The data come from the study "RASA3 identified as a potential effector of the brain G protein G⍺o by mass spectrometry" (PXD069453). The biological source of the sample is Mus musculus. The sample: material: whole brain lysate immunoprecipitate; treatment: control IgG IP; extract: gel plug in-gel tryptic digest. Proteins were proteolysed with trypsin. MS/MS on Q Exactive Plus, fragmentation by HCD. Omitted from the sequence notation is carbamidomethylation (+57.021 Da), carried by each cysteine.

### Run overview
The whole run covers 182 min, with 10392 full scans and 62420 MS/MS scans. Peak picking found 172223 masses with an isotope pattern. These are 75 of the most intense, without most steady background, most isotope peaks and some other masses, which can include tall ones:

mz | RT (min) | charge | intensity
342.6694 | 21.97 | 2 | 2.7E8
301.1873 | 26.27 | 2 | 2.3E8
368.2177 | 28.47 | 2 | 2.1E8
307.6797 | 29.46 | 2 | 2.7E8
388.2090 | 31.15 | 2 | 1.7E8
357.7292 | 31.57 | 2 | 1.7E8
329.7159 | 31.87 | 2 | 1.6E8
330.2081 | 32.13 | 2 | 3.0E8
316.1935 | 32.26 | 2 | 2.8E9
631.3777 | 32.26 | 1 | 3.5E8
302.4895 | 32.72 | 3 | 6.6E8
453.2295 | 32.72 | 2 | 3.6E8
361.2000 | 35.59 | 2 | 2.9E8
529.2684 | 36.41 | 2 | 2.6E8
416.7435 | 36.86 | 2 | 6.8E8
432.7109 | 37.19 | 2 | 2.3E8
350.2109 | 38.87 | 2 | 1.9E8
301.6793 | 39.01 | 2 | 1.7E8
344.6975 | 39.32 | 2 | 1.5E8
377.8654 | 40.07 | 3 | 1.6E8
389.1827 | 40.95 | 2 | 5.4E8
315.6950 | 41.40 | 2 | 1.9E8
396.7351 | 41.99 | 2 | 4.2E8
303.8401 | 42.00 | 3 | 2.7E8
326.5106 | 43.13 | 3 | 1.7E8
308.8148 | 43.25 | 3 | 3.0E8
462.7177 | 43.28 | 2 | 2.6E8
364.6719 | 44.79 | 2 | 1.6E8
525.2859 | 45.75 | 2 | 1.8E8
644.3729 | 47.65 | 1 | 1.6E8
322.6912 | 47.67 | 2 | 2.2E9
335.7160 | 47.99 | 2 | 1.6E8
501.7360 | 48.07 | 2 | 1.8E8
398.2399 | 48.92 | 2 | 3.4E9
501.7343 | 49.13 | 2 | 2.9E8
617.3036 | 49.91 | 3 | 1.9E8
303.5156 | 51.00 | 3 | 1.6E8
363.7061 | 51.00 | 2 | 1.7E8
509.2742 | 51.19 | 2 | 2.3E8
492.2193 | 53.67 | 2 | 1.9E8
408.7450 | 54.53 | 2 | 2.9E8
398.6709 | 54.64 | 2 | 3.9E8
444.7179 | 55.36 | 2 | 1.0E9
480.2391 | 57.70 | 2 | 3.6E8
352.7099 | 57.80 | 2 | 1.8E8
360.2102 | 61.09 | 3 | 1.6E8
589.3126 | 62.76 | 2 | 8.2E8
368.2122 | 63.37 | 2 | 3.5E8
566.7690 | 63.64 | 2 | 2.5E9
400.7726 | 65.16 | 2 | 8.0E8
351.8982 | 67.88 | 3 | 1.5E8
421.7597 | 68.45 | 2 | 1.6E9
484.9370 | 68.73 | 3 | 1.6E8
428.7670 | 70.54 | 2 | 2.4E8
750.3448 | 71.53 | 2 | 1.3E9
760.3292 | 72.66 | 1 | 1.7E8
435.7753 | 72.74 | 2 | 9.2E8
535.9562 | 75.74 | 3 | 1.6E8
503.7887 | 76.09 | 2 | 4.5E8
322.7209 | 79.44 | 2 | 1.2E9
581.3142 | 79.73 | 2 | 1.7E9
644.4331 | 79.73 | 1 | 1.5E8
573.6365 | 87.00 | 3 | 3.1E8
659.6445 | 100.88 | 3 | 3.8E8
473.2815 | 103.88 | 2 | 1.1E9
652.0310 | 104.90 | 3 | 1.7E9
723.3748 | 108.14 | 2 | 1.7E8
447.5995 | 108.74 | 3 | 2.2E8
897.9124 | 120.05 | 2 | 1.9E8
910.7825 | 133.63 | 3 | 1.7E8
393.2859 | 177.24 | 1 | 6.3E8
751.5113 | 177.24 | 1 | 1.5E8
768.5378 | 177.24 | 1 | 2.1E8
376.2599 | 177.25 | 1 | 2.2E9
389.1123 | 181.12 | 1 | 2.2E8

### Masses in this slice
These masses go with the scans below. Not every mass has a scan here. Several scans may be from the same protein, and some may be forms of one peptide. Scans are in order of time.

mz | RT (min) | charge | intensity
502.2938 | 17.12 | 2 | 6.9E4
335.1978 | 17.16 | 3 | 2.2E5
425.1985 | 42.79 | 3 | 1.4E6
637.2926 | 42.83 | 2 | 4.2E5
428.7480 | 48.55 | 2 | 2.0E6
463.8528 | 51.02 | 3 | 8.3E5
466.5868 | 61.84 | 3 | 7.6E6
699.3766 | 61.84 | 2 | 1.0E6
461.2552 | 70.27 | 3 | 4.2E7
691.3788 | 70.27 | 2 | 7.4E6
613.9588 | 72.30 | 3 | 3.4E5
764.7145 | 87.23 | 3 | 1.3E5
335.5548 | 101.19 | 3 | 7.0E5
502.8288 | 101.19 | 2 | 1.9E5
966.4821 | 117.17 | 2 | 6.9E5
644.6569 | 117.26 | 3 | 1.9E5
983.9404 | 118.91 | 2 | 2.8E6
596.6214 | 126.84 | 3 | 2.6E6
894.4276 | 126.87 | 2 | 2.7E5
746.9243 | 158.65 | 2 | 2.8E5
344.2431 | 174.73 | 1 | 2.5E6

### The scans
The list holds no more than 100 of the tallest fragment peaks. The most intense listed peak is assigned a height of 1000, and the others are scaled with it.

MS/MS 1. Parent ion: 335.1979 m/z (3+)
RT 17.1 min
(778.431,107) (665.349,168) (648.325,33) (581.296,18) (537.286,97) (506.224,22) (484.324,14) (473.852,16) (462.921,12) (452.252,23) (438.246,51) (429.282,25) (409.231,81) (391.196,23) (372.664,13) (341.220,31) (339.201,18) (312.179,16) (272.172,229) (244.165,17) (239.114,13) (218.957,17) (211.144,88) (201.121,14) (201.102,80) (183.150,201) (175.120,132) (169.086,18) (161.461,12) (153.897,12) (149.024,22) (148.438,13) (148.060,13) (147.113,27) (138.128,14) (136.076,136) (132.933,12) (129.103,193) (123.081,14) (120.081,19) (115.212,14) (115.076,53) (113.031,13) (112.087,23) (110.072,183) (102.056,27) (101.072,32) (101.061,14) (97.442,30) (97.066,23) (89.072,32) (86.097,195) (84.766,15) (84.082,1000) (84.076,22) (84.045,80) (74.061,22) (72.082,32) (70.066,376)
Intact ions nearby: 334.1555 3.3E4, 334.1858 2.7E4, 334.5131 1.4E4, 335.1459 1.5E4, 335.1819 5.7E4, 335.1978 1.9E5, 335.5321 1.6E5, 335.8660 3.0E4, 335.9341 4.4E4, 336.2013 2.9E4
Peak labels: y1 at 175.120, y2 at 272.172, y3 at 409.231, y4 at 537.286, y5 at 665.349, y6 at 778.431, y7(2+) at 438.246, y5-NH3 at 648.325, internal PLQ at 339.201, imm. P at 70.066, imm. Q-NH3 at 84.045, imm. K-NH3 at 84.082, imm. L/I at 86.097, imm. Q at 101.072, imm. H at 110.072, imm. R-NH3 at 112.087
Candidate sequences:
  KPLQQHPR | 99%
From: Sorbin and SH3 domain-containing protein 1 (Sorbs1, Q62417)

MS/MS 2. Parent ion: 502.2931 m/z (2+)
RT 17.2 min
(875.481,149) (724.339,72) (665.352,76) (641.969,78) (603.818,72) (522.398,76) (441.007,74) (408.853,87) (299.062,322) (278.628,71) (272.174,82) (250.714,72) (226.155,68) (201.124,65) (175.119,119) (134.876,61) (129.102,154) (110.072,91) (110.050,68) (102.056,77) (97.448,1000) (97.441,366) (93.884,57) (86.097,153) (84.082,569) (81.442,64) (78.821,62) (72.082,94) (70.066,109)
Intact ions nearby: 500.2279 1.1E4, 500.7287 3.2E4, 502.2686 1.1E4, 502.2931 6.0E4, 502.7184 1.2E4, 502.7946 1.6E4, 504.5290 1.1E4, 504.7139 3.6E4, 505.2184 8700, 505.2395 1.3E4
Same neutral mass as scan 1, in a different charge state and at about the same time. The peaks in common include that scan's y1, y2 and y5.
Peak labels: y1 at 175.119, y2 at 272.174, y5 at 665.352, y7 at 875.481, b2 at 226.155, imm. P at 70.066, imm. K-NH3 at 84.082, imm. L/I at 86.097, imm. H at 110.072
Candidate sequences:
  KPLQQHPR | 99%
From: Sorbin and SH3 domain-containing protein 1 (Sorbs1, Q62417)

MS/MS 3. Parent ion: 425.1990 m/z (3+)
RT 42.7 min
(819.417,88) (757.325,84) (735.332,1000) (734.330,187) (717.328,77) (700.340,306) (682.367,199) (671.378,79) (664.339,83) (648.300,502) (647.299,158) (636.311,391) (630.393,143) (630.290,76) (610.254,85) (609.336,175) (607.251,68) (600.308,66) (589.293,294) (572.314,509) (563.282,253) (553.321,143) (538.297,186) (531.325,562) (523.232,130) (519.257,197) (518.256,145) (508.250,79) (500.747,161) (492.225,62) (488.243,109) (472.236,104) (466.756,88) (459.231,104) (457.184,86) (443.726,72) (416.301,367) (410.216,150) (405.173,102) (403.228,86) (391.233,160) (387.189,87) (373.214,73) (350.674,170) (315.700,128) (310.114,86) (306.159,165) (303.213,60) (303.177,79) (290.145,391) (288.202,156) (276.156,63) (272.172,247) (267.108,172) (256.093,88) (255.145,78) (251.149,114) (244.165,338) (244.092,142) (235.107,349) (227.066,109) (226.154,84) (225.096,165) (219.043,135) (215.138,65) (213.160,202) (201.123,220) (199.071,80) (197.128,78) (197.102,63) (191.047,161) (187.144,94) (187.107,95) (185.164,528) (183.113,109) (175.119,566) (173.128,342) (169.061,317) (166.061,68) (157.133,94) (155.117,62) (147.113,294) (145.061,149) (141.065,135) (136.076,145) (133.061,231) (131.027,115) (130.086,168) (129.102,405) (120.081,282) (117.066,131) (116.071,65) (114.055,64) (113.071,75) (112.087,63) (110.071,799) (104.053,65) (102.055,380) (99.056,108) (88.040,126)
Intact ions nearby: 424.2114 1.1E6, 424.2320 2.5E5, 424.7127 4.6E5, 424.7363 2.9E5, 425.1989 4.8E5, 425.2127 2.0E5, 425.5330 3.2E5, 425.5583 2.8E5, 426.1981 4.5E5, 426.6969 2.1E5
Peak labels: y1 at 147.113, y2 at 244.165, y3 at 391.233, y5 at 563.282, y6 at 700.340, y6(2+) at 350.674, y8(2+) at 443.726, y9(2+) at 472.236, y10(2+) at 500.747, y1-H2O at 129.102, y1-NH3 at 130.086, y2-H2O at 226.154, b2-H2O at 169.061, b3-H2O at 256.093, a1 at 102.055, internal HGD at 310.114, internal HGDF at 457.184, imm. D at 88.040, imm. H at 110.071, imm. F at 120.081
Candidate sequences:
  EGSGGSVHGDFPK | 99%
From: Sorbin and SH3 domain-containing protein 1 (Sorbs1, Q62417)

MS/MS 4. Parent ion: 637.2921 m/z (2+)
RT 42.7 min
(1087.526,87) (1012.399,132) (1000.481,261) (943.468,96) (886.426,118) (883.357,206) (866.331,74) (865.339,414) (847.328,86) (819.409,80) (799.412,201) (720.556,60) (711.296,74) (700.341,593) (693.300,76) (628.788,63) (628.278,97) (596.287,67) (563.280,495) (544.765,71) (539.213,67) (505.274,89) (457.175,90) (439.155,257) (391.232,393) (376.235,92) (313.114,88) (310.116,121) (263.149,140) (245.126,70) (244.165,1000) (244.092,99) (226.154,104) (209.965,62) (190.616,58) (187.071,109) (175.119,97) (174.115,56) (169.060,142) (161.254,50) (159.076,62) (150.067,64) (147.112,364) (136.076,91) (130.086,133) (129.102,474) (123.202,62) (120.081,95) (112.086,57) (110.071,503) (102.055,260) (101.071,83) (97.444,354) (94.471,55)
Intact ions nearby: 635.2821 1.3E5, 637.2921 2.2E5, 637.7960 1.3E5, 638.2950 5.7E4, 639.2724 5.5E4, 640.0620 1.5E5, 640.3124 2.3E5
Same neutral mass as scan 3, in a different charge state and at about the same time. Recurring here: scan 3's y1, y2, y3, y5 and y6.
Peak labels: y1 at 147.112, y2 at 244.165, y3 at 391.232, y5 at 563.280, y6 at 700.341, y7 at 799.412, y8 at 886.426, y9 at 943.468, y10 at 1000.481, y11 at 1087.526, b2 at 187.071, b8 at 711.296, b10 at 883.357, y1-H2O at 129.102, y1-NH3 at 130.086, y2-H2O at 226.154, b2-H2O at 169.060, b4-H2O at 313.114, b6-H2O at 457.175, b8-H2O at 693.300, b10-H2O at 865.339, b11-H2O at 1012.399, a1 at 102.055, a2 at 159.076, parent-H2O(2+) at 628.278, parent-NH3(2+) at 628.788, internal FP at 245.126, internal HGD at 310.116, imm. H at 110.071, imm. F at 120.081
Candidate sequences:
  EGSGGSVHGDFPK | 99%
From: Sorbin and SH3 domain-containing protein 1 (Sorbs1, Q62417)

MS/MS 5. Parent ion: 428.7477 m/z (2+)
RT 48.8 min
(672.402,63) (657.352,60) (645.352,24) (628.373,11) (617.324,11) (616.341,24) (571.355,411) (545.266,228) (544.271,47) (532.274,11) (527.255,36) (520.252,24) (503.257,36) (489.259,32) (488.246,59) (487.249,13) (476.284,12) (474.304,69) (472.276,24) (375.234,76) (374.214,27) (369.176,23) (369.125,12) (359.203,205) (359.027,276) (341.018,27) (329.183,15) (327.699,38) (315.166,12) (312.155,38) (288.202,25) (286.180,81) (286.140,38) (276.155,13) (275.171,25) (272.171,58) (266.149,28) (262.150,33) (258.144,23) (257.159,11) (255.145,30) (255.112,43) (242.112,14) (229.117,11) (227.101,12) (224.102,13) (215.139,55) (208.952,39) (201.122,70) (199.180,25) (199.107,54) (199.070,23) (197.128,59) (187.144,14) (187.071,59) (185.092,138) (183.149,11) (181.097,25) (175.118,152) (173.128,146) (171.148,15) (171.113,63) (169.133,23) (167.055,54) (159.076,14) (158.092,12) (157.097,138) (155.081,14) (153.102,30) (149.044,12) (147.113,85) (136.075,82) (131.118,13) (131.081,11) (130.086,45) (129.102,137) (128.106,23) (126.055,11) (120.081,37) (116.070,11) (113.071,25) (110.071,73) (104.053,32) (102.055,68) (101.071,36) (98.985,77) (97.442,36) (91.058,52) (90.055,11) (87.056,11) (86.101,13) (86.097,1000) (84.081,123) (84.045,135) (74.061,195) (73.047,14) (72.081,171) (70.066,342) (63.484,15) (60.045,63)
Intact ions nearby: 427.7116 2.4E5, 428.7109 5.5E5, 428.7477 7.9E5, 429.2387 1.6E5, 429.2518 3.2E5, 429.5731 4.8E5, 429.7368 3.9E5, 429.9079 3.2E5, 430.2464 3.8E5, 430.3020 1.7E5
Peak labels: y1 at 175.118, y2 at 262.150, y3 at 375.234, y4 at 474.304, y5 at 571.355, y5(2+) at 286.180, y6 at 672.402, b2 at 185.092, b3 at 286.140, y1-NH3 at 158.092, y6-H2O(2+) at 327.699, a1 at 60.045, a2 at 157.097, a3 at 258.144, internal PV-CO at 169.133, internal PT-CO at 171.113, internal LS-CO at 173.128, internal PT-H2O at 181.097, internal PV at 197.128, internal PT at 199.107, internal LS at 201.122, imm. P at 70.066, imm. V at 72.081, imm. T at 74.061, imm. L/I at 86.097
Candidate sequences:
  SPTPVLSR | 99%
From: Sorbin and SH3 domain-containing protein 1 (Sorbs1, Q62417)

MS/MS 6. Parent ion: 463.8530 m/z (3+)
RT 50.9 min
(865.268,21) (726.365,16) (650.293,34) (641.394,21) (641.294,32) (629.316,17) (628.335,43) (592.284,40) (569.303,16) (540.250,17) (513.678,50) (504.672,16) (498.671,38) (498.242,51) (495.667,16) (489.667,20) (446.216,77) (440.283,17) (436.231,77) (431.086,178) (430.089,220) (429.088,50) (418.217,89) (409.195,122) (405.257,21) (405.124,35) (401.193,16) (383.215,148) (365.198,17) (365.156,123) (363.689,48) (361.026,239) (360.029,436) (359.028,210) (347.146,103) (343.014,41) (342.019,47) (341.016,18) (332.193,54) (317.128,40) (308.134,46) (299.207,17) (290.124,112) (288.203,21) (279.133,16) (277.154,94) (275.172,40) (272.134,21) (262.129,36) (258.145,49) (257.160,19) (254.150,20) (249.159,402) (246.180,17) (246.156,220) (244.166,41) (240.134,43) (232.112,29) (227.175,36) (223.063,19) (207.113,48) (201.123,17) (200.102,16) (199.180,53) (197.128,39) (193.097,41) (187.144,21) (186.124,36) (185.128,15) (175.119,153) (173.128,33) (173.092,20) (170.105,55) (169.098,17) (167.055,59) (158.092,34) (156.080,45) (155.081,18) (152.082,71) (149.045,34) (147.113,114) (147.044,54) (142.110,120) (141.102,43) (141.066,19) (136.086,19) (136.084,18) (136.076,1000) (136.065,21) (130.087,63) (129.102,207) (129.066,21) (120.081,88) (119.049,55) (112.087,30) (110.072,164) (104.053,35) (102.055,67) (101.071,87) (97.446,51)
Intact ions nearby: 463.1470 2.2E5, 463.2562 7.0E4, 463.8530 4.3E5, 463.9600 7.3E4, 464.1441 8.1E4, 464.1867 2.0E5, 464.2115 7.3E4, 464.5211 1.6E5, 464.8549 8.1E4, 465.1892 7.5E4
Peak labels: no assignments
Candidate sequences: unidentified

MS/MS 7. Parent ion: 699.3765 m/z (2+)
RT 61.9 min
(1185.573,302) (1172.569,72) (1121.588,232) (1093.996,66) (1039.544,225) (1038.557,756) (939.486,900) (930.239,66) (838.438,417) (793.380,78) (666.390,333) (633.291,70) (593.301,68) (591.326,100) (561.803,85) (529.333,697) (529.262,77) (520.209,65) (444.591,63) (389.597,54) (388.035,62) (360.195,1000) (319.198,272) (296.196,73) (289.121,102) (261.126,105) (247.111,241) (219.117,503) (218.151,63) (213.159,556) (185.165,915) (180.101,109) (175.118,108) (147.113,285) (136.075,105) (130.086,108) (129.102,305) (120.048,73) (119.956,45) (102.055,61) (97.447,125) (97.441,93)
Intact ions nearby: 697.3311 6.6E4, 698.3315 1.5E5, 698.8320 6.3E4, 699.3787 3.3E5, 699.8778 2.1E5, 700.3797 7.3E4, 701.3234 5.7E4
Peak labels: y1 at 147.113, y2 at 218.151, y3 at 319.198, y5 at 529.333, y6 at 666.390, y8 at 838.438, y9 at 939.486, y10 at 1038.557, y11(2+) at 593.301, b2 at 213.159, b3 at 360.195, y1-H2O at 129.102, y1-NH3 at 130.086, y11-CH4SO at 1121.588, b3-CH4SO at 296.196, a2 at 185.165, internal M[Oxidation]V-CO at 219.117, internal M[Oxidation]V at 247.111, internal IM[Oxidation] at 261.126
Candidate sequences:
  VIM[Oxidation]VTGDHPITAK | 99%
From: Sodium/potassium-transporting ATPase subunit alpha-2 (Atp1a2, Q6PIE5) (or a close relative)

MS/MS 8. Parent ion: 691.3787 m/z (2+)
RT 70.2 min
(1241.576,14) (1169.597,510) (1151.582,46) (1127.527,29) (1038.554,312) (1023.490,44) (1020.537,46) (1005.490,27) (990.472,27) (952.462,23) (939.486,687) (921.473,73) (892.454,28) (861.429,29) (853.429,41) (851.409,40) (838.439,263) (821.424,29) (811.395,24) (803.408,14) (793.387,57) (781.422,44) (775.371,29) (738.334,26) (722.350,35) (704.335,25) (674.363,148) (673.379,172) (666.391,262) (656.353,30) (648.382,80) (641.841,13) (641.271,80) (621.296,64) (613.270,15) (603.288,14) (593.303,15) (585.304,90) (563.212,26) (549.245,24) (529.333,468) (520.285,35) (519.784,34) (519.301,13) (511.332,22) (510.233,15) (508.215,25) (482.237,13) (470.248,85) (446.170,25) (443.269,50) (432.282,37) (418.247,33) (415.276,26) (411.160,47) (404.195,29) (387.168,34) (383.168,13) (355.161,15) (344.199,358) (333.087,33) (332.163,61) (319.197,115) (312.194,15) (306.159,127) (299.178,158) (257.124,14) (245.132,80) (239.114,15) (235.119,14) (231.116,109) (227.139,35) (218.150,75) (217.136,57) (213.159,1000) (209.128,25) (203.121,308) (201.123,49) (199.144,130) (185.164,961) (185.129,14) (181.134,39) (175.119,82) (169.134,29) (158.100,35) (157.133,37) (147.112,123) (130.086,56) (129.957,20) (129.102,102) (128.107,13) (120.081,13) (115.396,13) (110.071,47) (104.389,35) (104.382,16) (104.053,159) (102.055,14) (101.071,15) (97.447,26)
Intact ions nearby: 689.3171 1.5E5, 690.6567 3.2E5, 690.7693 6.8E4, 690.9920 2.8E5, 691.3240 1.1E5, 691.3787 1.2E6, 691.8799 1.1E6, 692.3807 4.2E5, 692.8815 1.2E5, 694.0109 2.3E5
Relative to scan 7, the neutral mass is about 16.00 Da lighter. Shared peaks include scan 7's y1, y2, y3, y5, y6, y8, y9 and y10. Shifted by that mass, divided by the ion's charge: scan 7's b3 to 344.199, y11(2+) to 585.304.
Peak labels: y1 at 147.112, y2 at 218.150, y3 at 319.197, y4 at 432.282, y5 at 529.333, y6 at 666.391, y7 at 781.422, y8 at 838.439, y9 at 939.486, y9(2+) at 470.248, y10 at 1038.554, y10(2+) at 519.784, y11 at 1169.597, y11(2+) at 585.304, y12(2+) at 641.841, b2 at 213.159, b3 at 344.199, b4 at 443.269, b8 at 853.429, y1-H2O at 129.102, y1-NH3 at 130.086, y2-NH3 at 201.123, y6-H2O at 648.382, y9-H2O at 921.473, y10-H2O at 1020.537, y11-H2O at 1151.582, a2 at 185.164, a4 at 415.276, internal MV-CO at 203.121, internal IM-CO at 217.136, internal MV at 231.116, internal HP at 235.119, internal IM at 245.132, internal PIT at 312.194, internal MVT at 332.163, internal TGDH at 411.160, imm. M at 104.053, imm. H at 110.071, y10(2+) isotope at 520.285
Candidate sequences:
  VIMVTGDHPITAK | 99%
From: Sodium/potassium-transporting ATPase subunit alpha-2 (Atp1a2, Q6PIE5) (or a close relative)

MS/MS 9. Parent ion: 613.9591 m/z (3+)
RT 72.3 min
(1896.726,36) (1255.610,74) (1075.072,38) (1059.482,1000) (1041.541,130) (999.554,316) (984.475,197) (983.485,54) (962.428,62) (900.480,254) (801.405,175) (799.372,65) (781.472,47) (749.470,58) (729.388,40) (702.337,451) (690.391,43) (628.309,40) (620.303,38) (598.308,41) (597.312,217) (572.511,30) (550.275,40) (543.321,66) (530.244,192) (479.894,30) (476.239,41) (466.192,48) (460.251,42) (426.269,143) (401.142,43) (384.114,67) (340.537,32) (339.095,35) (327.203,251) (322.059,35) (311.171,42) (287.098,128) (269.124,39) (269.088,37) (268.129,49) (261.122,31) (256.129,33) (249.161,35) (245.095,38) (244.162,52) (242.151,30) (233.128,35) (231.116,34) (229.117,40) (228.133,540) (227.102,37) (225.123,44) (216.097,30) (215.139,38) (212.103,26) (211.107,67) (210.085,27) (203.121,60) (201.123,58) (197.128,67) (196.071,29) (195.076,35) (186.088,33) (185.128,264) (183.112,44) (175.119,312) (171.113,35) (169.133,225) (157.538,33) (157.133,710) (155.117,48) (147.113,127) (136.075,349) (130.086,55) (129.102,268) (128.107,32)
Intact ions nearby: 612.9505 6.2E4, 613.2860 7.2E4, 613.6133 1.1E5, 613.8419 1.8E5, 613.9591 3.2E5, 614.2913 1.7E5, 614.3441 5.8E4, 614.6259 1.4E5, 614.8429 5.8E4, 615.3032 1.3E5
Peak labels: y1 at 175.119, y4 at 460.251, y5 at 597.312, y7 at 799.372, y8 at 962.428, y9 at 1059.482, y9(2+) at 530.244, y11 at 1255.610, y11(2+) at 628.309, b2 at 185.128, a2 at 157.133, internal GNP at 269.124, internal NN[Deamidated]G at 287.098, internal NPV at 311.171, internal NN[Deamidated]GN at 401.142, imm. Y at 136.075
Candidate sequences:
  AINN[Deamidated]GNPVPYSDHGLDR | 65%
  AIN[Deamidated]NGNPVPYSDHGLDR | 10%
  AINNGN[Deamidated]PVPYSDHGLDR | 10%
From: Sorbin and SH3 domain-containing protein 1 (Sorbs1, Q62417)

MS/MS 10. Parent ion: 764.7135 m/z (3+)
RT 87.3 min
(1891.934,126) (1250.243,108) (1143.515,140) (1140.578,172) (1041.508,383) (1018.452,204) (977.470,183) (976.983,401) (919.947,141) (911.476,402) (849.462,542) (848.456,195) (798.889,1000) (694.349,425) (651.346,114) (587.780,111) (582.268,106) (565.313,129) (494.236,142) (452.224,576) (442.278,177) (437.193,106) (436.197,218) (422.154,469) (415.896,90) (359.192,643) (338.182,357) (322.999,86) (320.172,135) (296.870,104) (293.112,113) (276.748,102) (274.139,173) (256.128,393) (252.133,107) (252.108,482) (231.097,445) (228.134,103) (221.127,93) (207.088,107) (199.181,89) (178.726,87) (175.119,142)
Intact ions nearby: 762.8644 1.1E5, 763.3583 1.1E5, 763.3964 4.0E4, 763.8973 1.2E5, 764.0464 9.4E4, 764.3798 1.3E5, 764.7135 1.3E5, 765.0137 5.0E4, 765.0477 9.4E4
Peak labels: y1 at 175.119, y3 at 436.197, y9 at 1018.452, y10(2+) at 587.780, y14(2+) at 798.889, y16(2+) at 919.947, y17(2+) at 976.983, b3 at 338.182, b4 at 452.224, b5 at 565.313, b6 at 694.349, b3-H2O at 320.172, internal HNLE at 494.236
Candidate sequences:
  LSHNLEPPLDRPAGLEDCTR via the M+2 peak | 90%
From: a variant or close relative of Sorbin and SH3 domain-containing protein 1 (Sorbs1, Q62417)

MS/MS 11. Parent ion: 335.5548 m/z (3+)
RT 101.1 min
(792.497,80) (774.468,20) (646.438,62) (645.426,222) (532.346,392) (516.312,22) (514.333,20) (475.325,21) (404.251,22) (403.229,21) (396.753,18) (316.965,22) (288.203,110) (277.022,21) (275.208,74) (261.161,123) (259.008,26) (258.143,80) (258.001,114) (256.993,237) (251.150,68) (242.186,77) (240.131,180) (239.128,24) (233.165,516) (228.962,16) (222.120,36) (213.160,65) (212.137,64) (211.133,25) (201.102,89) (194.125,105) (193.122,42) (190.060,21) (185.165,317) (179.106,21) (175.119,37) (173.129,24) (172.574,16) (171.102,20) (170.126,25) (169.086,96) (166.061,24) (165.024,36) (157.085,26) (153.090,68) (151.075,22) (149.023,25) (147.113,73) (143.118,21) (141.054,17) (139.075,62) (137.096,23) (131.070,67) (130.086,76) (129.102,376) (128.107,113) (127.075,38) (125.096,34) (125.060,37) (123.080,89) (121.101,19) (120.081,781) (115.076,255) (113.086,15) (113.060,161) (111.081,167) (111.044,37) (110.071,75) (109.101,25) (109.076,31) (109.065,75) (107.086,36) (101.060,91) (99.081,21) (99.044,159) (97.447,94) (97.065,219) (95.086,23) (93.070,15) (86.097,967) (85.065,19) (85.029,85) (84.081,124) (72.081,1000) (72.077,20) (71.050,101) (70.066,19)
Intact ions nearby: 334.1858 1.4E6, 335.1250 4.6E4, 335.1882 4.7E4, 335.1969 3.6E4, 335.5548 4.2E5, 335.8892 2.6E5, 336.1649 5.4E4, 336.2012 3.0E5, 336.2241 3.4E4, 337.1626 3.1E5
Peak labels: y1 at 147.113, y2 at 275.208, y4 at 475.325, y5 at 532.346, y6 at 645.426, y7 at 792.497, y7(2+) at 396.753, b2 at 213.160, y1-H2O at 129.102, y1-NH3 at 130.086, y5-H2O at 514.333, a2 at 185.165, internal LF-CO at 233.165, internal LK at 242.186, internal LGS at 258.143, internal LF at 261.161, imm. V at 72.081, imm. K-NH3 at 84.081, imm. L/I at 86.097, imm. F at 120.081
Candidate sequences:
  VLFLGSLKK | 99%
From: Coronin-2A (Coro2a, Q8C0P5)

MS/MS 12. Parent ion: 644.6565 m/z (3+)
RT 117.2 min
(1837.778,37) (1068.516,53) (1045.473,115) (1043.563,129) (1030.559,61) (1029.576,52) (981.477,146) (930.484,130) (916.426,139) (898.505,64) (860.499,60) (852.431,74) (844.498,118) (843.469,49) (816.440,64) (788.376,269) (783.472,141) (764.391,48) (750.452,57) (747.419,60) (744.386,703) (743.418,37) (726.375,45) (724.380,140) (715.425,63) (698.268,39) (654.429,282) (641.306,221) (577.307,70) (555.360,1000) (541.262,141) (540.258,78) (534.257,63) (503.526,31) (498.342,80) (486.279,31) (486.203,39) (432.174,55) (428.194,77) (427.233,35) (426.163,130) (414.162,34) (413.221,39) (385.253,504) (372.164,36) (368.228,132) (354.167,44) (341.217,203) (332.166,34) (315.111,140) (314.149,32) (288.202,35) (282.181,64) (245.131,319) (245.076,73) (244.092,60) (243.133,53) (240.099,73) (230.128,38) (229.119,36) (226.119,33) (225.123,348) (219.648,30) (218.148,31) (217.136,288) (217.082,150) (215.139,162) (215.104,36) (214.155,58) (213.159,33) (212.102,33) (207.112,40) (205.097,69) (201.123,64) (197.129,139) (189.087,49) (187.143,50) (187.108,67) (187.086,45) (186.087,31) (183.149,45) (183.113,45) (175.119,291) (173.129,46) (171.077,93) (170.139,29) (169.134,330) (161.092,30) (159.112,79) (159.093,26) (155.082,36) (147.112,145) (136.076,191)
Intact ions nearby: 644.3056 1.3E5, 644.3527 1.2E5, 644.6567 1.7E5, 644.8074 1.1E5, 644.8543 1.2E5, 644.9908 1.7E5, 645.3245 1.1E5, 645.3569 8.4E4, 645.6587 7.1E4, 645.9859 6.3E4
Peak labels: y1 at 175.119, y2 at 288.202, y3 at 385.253, y4 at 498.342, y5 at 555.360, y6 at 654.429, y7 at 783.472, y8 at 898.505, b2 at 189.087, b4 at 432.174, y3-NH3 at 368.228, b2-H2O at 171.077, b4-H2O at 414.162, a2 at 161.092
Candidate sequences:
  STQDLSDVSTDEVGIPLR | 99%
From: a variant or close relative of Sorbin and SH3 domain-containing protein 1 (Sorbs1, Q62417)

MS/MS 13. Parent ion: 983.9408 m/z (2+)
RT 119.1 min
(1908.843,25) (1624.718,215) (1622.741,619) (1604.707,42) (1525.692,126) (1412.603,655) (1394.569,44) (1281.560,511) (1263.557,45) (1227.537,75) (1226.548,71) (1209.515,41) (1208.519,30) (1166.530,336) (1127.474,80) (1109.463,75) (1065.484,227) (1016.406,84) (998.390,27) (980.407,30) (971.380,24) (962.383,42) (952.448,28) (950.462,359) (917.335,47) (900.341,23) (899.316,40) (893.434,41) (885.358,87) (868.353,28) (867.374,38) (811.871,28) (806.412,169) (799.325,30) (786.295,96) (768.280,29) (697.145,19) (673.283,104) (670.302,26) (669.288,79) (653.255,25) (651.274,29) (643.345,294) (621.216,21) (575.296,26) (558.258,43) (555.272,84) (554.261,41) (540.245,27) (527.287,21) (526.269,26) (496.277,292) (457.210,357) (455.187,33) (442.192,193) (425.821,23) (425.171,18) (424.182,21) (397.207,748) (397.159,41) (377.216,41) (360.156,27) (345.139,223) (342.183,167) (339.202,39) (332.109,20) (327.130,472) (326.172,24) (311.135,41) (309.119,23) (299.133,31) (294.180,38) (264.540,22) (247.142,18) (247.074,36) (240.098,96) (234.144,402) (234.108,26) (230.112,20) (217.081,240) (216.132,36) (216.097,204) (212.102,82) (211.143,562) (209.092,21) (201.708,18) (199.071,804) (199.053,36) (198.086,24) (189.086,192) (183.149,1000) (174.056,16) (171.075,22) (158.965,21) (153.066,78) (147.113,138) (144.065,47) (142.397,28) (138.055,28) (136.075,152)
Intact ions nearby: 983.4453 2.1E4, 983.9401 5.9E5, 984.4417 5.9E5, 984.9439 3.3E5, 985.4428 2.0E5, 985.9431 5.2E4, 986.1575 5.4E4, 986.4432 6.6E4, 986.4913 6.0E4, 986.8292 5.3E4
Peak labels: y1 at 147.113, y2 at 234.144, y3 at 397.207, y4 at 496.277, y5 at 643.345, y6 at 806.412, y7 at 893.434, y8 at 950.462, y9 at 1065.484, y10 at 1166.530, y11 at 1281.560, y12 at 1412.603, y13 at 1525.692, y14 at 1622.741, y14(2+) at 811.871, b2 at 216.097, b3 at 345.139, b4 at 442.192, b5 at 555.272, y2-H2O at 216.132, y11-H2O at 1263.557, y14-H2O at 1604.707, b2-H2O at 198.086, b2-NH3 at 199.071, b3-H2O at 327.130, b4-H2O at 424.182, b4-NH3 at 425.171, b6-NH3 at 669.288, b8-NH3 at 885.358, internal PI-CO at 183.149, internal DT-CO at 189.086, internal PI at 211.143, internal DT at 217.081, internal MD at 247.074, internal FV at 247.142, internal DTD at 332.109, internal PIM at 342.183, internal IMD at 360.156, internal PIMD at 457.210, internal PIMDT at 558.258, internal PIMDTD at 673.283, imm. Y at 136.075
Candidate sequences:
  NTQ[Deamidated]PIMDTDGSYFVYSK | 55%
  N[Deamidated]TQPIMDTDGSYFVYSK | 40%
The site of the modification is ambiguous.
From: Ig gamma-1 chain C region, membrane-bound form (Ighg1, P01869) (or a close relative)

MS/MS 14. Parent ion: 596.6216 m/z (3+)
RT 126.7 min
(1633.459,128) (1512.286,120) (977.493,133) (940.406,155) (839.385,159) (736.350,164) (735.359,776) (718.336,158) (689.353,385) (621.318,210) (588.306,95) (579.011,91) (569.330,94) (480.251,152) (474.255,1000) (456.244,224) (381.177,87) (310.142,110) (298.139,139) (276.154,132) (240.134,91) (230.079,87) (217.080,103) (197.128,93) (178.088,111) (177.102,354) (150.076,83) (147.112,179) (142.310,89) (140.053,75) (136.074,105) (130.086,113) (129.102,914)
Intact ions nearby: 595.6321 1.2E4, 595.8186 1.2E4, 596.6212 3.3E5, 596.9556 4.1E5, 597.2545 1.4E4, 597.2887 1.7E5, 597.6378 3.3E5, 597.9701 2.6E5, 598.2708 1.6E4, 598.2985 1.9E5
Peak labels: y1 at 147.112, y2 at 276.154, y4 at 474.255, y5 at 621.318, y6 at 735.359, y8 at 977.493, b4 at 480.251, b8 at 940.406, y1-H2O at 129.102, y1-NH3 at 130.086, y4-H2O at 456.244, y6-NH3 at 718.336, a2 at 177.102, internal DT at 217.080
Candidate sequences:
  GFKFDTDELNFPTEK | 99%
From: Sodium/potassium-transporting ATPase subunit alpha-2 (Atp1a2, Q6PIE5)

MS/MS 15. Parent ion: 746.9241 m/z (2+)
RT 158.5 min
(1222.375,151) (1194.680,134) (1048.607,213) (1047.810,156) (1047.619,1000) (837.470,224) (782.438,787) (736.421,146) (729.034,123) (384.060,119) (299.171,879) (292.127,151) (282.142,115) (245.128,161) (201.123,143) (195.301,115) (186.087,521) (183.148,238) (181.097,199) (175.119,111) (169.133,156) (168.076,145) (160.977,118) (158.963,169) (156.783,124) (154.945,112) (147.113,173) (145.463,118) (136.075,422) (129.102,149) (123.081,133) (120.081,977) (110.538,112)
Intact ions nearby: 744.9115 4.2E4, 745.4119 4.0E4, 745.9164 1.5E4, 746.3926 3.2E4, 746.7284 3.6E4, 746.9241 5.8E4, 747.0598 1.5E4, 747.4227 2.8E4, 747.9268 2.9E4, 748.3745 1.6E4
Peak labels: y1 at 147.113, y6 at 736.421, y7 at 837.470, y9 at 1047.619, y10 at 1194.680, b2 at 186.087, b3 at 299.171, y1-H2O at 129.102, b2-H2O at 168.076, b3-NH3 at 282.142, internal FP at 245.128, imm. F at 120.081, imm. Y at 136.075
Candidate sequences:
  QGIFPITYVDVLK | 99%
From: Sorbin and SH3 domain-containing protein 1 (Sorbs1, Q62417)

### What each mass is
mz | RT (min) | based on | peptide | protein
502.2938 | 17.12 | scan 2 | KPLQQHPR | Sorbs1
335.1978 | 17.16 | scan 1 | KPLQQHPR | Sorbs1
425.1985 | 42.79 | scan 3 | EGSGGSVHGDFPK | Sorbs1
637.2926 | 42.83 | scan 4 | EGSGGSVHGDFPK | Sorbs1
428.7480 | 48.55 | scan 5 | SPTPVLSR | Sorbs1
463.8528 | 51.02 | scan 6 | unknown | -
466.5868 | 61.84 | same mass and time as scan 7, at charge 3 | VIM[Oxidation]VTGDHPITAK | Atp1a2 (or a close relative)
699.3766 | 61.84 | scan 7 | VIM[Oxidation]VTGDHPITAK | Atp1a2 (or a close relative)
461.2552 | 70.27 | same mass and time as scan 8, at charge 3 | VIMVTGDHPITAK | Atp1a2 (or a close relative)
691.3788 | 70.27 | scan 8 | VIMVTGDHPITAK | Atp1a2 (or a close relative)
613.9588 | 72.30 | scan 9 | AINN[Deamidated]GNPVPYSDHGLDR (uncertain) | Sorbs1
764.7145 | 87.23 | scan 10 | LSHNLEPPLDRPAGLEDCTR via the M+2 peak | a variant or close relative of Sorbs1
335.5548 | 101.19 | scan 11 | VLFLGSLKK | Coro2a
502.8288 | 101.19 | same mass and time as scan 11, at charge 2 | VLFLGSLKK | Coro2a
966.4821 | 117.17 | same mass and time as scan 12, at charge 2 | STQDLSDVSTDEVGIPLR | a variant or close relative of Sorbs1
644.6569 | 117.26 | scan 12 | STQDLSDVSTDEVGIPLR | a variant or close relative of Sorbs1
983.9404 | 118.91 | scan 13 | NTQ[Deamidated]PIMDTDGSYFVYSK (site uncertain) | Ighg1 (or a close relative)
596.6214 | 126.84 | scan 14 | GFKFDTDELNFPTEK | Atp1a2
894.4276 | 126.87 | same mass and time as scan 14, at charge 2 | GFKFDTDELNFPTEK | Atp1a2
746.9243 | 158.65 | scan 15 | QGIFPITYVDVLK | Sorbs1
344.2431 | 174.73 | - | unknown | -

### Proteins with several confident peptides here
- Scans 1, 2, 3, 4, 5, 9, 10, 12 and 15: 7 peptides of Sorbin and SH3 domain-containing protein 1 (Sorbs1, Q62417) or of its close relatives.
- Scans 7, 8 and 14: 2 peptides of Sodium/potassium-transporting ATPase subunit alpha-2 (Atp1a2, Q6PIE5). These scans cover residues 565-579 and 610-622 of its 1020 residues. 1 of the peptides could also come from a close relative.